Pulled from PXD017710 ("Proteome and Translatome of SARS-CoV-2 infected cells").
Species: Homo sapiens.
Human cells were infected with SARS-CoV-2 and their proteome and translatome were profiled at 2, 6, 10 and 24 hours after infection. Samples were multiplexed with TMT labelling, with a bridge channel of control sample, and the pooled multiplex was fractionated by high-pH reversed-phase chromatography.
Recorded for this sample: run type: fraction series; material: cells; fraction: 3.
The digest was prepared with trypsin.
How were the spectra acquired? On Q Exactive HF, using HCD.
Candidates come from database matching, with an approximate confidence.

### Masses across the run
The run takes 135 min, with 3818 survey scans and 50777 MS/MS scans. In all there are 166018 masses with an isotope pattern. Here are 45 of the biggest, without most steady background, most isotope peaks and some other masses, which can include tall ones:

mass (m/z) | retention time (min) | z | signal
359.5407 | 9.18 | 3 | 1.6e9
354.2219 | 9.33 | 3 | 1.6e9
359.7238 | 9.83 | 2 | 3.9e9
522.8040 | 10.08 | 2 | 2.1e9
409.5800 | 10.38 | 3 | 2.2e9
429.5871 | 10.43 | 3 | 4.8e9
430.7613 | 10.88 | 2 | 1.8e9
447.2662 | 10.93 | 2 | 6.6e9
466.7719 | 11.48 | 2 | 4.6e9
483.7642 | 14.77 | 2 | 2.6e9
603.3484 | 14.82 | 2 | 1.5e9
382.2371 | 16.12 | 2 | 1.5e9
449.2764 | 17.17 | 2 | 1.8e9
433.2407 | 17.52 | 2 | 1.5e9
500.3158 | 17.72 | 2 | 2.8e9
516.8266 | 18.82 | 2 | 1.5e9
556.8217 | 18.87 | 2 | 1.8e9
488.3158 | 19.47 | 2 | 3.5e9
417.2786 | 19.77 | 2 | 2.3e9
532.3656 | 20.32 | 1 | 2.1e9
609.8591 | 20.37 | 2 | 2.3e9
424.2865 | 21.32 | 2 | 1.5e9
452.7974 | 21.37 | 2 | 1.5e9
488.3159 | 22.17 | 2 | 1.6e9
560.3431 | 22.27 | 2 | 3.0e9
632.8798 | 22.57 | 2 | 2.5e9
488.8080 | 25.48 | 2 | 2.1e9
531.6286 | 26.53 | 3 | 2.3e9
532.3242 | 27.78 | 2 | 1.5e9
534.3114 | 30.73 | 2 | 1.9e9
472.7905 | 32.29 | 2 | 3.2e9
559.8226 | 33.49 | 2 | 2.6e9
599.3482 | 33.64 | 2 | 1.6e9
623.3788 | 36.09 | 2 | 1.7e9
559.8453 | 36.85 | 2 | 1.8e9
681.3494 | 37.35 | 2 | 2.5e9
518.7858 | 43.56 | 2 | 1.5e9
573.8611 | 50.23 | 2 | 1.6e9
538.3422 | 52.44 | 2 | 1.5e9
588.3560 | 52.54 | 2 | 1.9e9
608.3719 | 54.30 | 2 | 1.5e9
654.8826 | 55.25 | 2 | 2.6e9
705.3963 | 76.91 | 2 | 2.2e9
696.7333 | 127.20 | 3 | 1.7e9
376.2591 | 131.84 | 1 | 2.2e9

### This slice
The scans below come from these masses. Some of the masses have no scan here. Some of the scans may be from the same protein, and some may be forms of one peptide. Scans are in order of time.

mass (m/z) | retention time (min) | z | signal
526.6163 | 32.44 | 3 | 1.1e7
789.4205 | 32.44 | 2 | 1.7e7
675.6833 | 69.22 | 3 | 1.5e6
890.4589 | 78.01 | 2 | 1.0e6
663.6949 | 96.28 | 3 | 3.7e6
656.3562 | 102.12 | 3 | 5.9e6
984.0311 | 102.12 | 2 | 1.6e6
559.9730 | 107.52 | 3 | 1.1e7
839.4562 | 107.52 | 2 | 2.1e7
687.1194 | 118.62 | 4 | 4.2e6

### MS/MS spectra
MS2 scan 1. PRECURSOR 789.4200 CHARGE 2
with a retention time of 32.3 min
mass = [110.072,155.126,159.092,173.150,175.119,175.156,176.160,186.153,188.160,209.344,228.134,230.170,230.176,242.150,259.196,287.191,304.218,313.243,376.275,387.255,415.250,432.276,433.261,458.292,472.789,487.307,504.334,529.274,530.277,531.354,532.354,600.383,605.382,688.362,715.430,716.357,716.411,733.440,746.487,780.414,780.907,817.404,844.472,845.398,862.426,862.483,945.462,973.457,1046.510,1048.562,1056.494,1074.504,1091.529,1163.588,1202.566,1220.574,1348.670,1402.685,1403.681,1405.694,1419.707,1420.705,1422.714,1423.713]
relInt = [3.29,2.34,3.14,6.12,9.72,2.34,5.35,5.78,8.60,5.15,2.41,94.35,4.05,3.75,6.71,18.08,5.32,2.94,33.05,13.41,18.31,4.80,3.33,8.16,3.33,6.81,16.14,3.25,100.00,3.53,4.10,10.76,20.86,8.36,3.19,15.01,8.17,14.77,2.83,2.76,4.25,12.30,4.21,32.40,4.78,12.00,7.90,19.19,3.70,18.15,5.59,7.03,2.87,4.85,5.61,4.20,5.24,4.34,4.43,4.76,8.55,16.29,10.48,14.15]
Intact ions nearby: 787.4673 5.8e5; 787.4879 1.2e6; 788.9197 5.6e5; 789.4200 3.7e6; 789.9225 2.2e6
Shortlist:
1. (+229.16)-GQDWEQTQK(+229.16) 99%
What each peak is: immonium W at 159.092, intact tag at 230.170, a1 at 259.196, b1 at 287.191, y1 at 376.275, a2 at 387.255, b2 at 415.250, y2-NH3 at 487.307, y2 at 504.334, b3 at 530.277, y3 at 605.382, a4 at 688.362, y4-H2O at 715.430, b4 at 716.357, y4-NH3 at 716.411, y4 at 733.440, parent-H2O^2 at 780.414, parent-NH3^2 at 780.907, a5 at 817.404, y5-H2O at 844.472, b5 at 845.398, y5 at 862.483, a6 at 945.462, b6 at 973.457, a7 at 1046.510, y6 at 1048.562, b7-H2O at 1056.494, b7 at 1074.504, y7 at 1163.588, b8 at 1202.566

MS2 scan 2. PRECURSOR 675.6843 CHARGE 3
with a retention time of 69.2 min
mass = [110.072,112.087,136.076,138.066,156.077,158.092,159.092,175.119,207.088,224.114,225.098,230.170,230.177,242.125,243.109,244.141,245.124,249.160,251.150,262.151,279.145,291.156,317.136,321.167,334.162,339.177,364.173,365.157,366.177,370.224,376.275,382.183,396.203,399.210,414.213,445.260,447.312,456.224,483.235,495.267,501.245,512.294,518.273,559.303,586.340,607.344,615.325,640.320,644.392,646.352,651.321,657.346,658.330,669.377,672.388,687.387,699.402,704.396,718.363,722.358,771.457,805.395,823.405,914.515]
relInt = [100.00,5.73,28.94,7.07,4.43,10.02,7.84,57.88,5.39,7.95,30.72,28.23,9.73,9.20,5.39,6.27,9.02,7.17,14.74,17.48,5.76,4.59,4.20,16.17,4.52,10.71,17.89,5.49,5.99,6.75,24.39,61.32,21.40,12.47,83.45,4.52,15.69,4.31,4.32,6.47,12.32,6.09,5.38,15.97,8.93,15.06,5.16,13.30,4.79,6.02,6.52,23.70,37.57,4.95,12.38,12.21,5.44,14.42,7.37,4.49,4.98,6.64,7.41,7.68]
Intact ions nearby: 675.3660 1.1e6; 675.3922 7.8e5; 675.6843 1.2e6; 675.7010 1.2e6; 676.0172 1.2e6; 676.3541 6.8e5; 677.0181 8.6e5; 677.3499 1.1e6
Shortlist:
1. (+229.16)-INETINYEDPC(+57.02)AK(+229.16) 90%
What each peak is: immonium Y at 136.076, intact tag at 230.170, y1 at 376.275, y2 at 447.312, b3 at 586.340, y3 at 607.344, b4-H2O at 669.377, b4 at 687.387, y4 at 704.396, b6 at 914.515

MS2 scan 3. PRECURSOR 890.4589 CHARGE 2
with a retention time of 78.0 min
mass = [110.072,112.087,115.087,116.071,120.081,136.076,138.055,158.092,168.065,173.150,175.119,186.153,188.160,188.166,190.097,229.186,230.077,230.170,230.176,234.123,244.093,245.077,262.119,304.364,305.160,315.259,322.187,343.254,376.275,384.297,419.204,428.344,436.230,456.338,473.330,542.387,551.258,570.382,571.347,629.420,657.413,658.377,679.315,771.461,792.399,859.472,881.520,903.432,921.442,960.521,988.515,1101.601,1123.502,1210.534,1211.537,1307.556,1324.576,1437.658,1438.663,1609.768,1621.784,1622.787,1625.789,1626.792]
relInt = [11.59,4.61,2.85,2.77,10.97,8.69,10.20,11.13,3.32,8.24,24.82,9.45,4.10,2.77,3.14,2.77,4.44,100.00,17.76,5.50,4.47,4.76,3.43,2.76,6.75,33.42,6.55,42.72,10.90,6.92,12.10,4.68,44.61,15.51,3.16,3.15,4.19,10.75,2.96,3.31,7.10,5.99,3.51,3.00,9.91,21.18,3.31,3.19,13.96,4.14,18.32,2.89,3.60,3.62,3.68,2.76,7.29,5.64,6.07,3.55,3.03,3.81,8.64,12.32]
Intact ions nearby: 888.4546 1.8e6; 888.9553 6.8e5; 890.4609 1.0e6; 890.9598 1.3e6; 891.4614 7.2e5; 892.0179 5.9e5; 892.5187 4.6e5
Shortlist:
1. (+229.16)-LINSSDELQDNFR 99%
What each peak is: immonium R-NH3 at 112.087, immonium F at 120.081, y1-NH3 at 158.092, y1 at 175.119, int. DN at 230.077, intact tag at 230.170, int. NF-CO at 234.123, int. QD at 244.093, int. DE at 245.077, int. NF at 262.119, y2-NH3 at 305.160, a1 at 315.259, y2 at 322.187, b1 at 343.254, y3-NH3 at 419.204, a2 at 428.344, y3 at 436.230, b2 at 456.338, a3 at 542.387, y4 at 551.258, b3 at 570.382, a4 at 629.420, b4 at 657.413, y5 at 679.315, y6 at 792.399, b6 at 859.472, y7-H2O at 903.432, y7 at 921.442, a7 at 960.521, b7 at 988.515, b8 at 1101.601, y9 at 1123.502, y10 at 1210.534, y10 isotope at 1211.537, y11-NH3 at 1307.556, y11 at 1324.576, y12 at 1437.658, y12 isotope at 1438.663

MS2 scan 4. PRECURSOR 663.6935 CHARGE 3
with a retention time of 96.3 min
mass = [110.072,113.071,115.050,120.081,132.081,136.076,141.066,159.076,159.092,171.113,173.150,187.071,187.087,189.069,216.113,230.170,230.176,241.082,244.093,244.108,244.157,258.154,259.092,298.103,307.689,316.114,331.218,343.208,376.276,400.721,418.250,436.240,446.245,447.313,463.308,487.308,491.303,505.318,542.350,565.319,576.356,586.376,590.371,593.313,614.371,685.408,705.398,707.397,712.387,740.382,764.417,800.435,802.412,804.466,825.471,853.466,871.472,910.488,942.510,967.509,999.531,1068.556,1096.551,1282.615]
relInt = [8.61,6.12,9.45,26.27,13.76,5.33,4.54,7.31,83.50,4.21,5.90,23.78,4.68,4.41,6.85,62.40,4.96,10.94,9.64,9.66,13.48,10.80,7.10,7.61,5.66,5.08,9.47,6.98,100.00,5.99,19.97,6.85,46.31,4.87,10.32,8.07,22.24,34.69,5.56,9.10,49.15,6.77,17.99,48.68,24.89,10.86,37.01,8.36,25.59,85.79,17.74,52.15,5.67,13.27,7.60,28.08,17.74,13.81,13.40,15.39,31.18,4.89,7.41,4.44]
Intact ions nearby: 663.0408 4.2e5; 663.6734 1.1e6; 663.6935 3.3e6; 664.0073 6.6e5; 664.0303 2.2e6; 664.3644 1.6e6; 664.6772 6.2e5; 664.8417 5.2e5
Shortlist:
1. (+229.16)-TSPVADAAGWVDVDK(+229.16) 99%
What each peak is: int. AD-CO at 159.076, immonium W at 159.092, int. VA at 171.113, int. AD at 187.071, int. GW-CO at 216.113, intact tag at 230.170, int. GW at 244.108, b1 at 331.218, y1 at 376.276, b2 at 418.250, a3 at 487.308, y2 at 491.303, a4 at 586.376, y3 at 590.371, b4 at 614.371, b5 at 685.408, y4 at 705.398, b6 at 800.435, y5 at 804.466, b7-H2O at 853.466, b7 at 871.472, b8 at 942.510, b9 at 999.531
Likely co-fragmented peptide: (+229.16)-TDFFIGGEEGMAEK(+229.16) [z=3] - b2 at 446.245, y2 at 505.318, y3 at 576.356, b3 at 593.313, y4 at 707.397, b4 at 740.382, y5 at 764.417, b6 at 910.488, b7 at 967.509, b8 at 1096.551, b10 at 1282.615

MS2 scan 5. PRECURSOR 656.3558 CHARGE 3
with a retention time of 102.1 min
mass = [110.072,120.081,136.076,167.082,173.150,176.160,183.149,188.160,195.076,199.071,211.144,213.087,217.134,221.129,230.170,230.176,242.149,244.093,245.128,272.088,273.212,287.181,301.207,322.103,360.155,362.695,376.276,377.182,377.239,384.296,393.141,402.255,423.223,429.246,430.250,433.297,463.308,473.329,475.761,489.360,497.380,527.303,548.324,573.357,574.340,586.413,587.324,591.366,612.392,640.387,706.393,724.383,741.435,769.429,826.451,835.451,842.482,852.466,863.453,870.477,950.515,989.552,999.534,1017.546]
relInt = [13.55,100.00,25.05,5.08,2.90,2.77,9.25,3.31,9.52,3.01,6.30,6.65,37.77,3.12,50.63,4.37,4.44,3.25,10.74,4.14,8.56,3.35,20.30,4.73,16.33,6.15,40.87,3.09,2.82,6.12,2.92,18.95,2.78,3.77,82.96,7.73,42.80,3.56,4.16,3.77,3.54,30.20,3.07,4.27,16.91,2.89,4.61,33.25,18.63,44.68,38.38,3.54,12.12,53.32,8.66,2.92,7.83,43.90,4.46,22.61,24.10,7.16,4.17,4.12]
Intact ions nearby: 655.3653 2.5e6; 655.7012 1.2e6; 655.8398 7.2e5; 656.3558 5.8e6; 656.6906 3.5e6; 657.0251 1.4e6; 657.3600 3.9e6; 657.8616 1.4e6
Shortlist:
1. (+229.16)-AEPLETFPFDQSK(+229.16) 99%
What each peak is: immonium F at 120.081, int. PL-CO at 183.149, int. PL at 211.144, int. FP-CO at 217.134, intact tag at 230.170, int. DQ at 244.093, int. FP at 245.128, a1 at 273.212, y3-H2O^2 at 287.181, b1 at 301.207, int. PFD at 360.155, y1 at 376.276, a2 at 402.255, b2 at 430.250, y2 at 463.308, y6^2 at 475.761, b3 at 527.303, y3-H2O at 573.357, y3-NH3 at 574.340, y3 at 591.366, a4 at 612.392, b4 at 640.387, y4 at 706.393, a5 at 741.435, b5 at 769.429, y5-H2O at 835.451, a6 at 842.482, b6-H2O at 852.466, b6 at 870.477, y6 at 950.515, a7 at 989.552, b7-H2O at 999.534, b7 at 1017.546

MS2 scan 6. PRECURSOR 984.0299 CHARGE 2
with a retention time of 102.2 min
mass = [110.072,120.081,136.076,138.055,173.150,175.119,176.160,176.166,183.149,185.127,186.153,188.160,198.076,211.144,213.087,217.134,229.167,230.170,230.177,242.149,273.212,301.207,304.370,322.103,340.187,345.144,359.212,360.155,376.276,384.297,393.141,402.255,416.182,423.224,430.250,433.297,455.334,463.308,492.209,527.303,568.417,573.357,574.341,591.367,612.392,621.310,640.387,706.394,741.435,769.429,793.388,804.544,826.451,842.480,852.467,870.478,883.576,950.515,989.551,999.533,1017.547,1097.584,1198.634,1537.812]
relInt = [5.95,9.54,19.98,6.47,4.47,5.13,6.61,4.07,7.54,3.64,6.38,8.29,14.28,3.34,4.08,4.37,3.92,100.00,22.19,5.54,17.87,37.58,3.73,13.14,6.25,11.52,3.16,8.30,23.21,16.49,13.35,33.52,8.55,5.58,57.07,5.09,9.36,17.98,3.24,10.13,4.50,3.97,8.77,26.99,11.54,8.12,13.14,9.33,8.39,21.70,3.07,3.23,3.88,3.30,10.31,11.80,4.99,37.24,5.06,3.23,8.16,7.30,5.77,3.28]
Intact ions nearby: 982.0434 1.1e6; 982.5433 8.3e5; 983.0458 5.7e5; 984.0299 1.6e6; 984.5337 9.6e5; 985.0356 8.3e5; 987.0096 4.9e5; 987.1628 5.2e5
Same neutral mass as scan 5, at another charge and at about the same time. Recurring here: that scan's b5, b6, b7, y1, y2, y3, y4 and y6.
Shortlist:
1. (+229.16)-AEPLETFPFDQSK(+229.16) 99%
What each peak is: immonium F at 120.081, int. PL-CO at 183.149, int. PL at 211.144, intact tag at 230.170, a1 at 273.212, b1 at 301.207, int. EPL at 340.187, int. PFD at 360.155, y1 at 376.276, a2 at 402.255, b2 at 430.250, y2 at 463.308, b3 at 527.303, y3-H2O at 573.357, y3-NH3 at 574.341, y3 at 591.367, a4 at 612.392, b4 at 640.387, y4 at 706.394, a5 at 741.435, b5 at 769.429, a6 at 842.480, b6-H2O at 852.467, b6 at 870.478, y6 at 950.515, a7 at 989.551, b7-H2O at 999.533, b7 at 1017.547, y7 at 1097.584, y8 at 1198.634, y11 at 1537.812

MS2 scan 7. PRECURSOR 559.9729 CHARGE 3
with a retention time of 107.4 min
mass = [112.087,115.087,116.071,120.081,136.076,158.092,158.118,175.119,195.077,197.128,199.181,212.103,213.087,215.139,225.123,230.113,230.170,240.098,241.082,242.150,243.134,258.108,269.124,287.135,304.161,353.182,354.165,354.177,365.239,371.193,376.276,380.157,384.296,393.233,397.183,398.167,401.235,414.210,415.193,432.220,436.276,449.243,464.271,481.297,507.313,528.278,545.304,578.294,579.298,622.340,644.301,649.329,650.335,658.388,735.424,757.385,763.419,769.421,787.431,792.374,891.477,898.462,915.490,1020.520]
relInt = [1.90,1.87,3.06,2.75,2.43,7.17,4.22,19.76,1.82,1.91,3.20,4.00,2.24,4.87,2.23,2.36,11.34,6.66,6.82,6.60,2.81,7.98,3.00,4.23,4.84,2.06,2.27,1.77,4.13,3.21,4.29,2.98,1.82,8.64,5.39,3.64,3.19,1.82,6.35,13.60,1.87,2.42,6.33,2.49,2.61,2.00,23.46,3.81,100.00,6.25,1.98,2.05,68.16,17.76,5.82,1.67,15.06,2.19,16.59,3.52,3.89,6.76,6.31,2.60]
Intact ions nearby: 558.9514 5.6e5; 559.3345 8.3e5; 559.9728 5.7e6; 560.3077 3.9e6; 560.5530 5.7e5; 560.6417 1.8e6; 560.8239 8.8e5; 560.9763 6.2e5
Shortlist:
1. (+229.16)-YADALQEIIQER 99%
What each peak is: immonium R-NH3 at 112.087, immonium Y at 136.076, y1-NH3 at 158.092, y1 at 175.119, int. EI-CO at 215.139, int. EI-H2O at 225.123, int. QE-CO at 230.113, intact tag at 230.170, int. QE-H2O at 240.098, int. LQ at 242.150, int. EI at 243.134, int. QE at 258.108, y2-NH3 at 287.135, y2 at 304.161, int. LQE-H2O at 353.182, a1 at 365.239, int. LQE at 371.193, b1 at 393.233, y3-H2O at 414.210, y3-NH3 at 415.193, y3 at 432.220, a2 at 436.276, y7-H2O^2 at 449.243, b2 at 464.271, y4-NH3 at 528.278, y4 at 545.304, b3 at 579.298, a4 at 622.340, b4 at 650.335, y5 at 658.388, a5 at 735.424, b5 at 763.419, y6-H2O at 769.421, y6 at 787.431, b6 at 891.477, y7-NH3 at 898.462, y7 at 915.490, b7 at 1020.520

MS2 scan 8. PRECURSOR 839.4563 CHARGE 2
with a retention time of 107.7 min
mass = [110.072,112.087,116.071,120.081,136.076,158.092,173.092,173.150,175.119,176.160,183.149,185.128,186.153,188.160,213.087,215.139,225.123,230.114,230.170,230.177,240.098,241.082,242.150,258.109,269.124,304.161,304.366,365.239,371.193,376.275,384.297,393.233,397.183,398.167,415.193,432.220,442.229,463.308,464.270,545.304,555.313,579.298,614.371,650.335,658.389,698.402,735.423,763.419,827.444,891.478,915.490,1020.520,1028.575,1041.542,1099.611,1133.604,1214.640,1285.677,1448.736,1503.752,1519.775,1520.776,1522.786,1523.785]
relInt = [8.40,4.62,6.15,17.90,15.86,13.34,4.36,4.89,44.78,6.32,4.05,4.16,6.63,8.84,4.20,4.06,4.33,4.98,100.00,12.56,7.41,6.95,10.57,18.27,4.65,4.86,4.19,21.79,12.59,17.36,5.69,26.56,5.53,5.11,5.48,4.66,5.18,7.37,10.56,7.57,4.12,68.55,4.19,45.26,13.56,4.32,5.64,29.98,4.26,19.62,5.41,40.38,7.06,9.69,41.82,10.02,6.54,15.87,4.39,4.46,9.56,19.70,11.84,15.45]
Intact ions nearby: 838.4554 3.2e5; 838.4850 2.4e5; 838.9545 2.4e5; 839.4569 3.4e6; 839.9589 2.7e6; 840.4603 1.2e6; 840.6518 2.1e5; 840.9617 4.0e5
Same neutral mass as scan 7, in a different charge state and at about the same time. Recurring here: that scan's b6, b7, y1, y2, y3, y4, y5 and y7.
Shortlist:
1. (+229.16)-YADALQEIIQER 99%
What each peak is: immonium R-NH3 at 112.087, immonium Y at 136.076, y1-NH3 at 158.092, y1 at 175.119, int. AL at 185.128, int. QE-CO at 230.114, intact tag at 230.170, int. QE-H2O at 240.098, int. LQ at 242.150, int. QE at 258.109, y2 at 304.161, a1 at 365.239, int. LQE at 371.193, b1 at 393.233, y3-NH3 at 415.193, y3 at 432.220, int. ALQE at 442.229, b2 at 464.270, y4 at 545.304, b3 at 579.298, b4 at 650.335, y5 at 658.389, a5 at 735.423, b5 at 763.419, b6 at 891.478, y7 at 915.490, b7 at 1020.520, y8 at 1028.575, y9 at 1099.611, b8 at 1133.604, y10 at 1214.640, y11 at 1285.677

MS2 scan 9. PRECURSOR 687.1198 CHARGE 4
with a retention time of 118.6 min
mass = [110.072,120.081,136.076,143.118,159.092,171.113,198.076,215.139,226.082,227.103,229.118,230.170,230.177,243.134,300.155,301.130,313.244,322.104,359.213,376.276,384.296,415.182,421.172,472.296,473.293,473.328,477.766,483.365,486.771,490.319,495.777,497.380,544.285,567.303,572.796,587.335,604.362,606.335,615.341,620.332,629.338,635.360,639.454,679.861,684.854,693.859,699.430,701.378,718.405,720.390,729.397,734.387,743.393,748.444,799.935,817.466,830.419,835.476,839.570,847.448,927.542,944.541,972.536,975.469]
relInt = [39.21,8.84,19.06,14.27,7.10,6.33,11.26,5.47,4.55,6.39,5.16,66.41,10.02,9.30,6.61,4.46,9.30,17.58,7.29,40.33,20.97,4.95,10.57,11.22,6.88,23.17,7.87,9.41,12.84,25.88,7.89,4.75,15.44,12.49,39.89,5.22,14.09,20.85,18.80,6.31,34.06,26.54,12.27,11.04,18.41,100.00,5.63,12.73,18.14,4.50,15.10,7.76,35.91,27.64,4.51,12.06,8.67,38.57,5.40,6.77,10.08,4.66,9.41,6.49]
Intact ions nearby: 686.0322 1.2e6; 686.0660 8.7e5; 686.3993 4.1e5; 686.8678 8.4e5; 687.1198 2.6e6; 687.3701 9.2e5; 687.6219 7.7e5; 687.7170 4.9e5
Shortlist: no reliable match

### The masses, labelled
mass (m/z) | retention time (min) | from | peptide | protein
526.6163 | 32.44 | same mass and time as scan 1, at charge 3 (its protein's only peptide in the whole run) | (+229.16)-GQDWEQTQK(+229.16) | NIT1 (rests on one peptide)
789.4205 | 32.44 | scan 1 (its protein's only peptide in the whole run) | (+229.16)-GQDWEQTQK(+229.16) | NIT1 (rests on one peptide)
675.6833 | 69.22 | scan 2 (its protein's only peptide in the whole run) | (+229.16)-INETINYEDPC(+57.02)AK(+229.16) | RANBP6 (rests on one peptide)
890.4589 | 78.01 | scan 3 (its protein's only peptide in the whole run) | (+229.16)-LINSSDELQDNFR | MTMR12 (rests on one peptide)
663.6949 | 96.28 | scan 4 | (+229.16)-TSPVADAAGWVDVDK(+229.16) | SQOR
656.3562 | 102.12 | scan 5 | (+229.16)-AEPLETFPFDQSK(+229.16) | SQOR
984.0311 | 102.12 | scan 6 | (+229.16)-AEPLETFPFDQSK(+229.16) | SQOR
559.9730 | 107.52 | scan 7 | (+229.16)-YADALQEIIQER | SQOR
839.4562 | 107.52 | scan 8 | (+229.16)-YADALQEIIQER | SQOR
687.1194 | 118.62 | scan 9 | unknown | -

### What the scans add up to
- Scans 4, 5, 6, 7 and 8: 3 peptides of Sulfide:quinone oxidoreductase, mitochondrial (SQOR, Q9Y6N5). These scans cover residues 242-253, 306-320 and 397-409 of its 450 residues.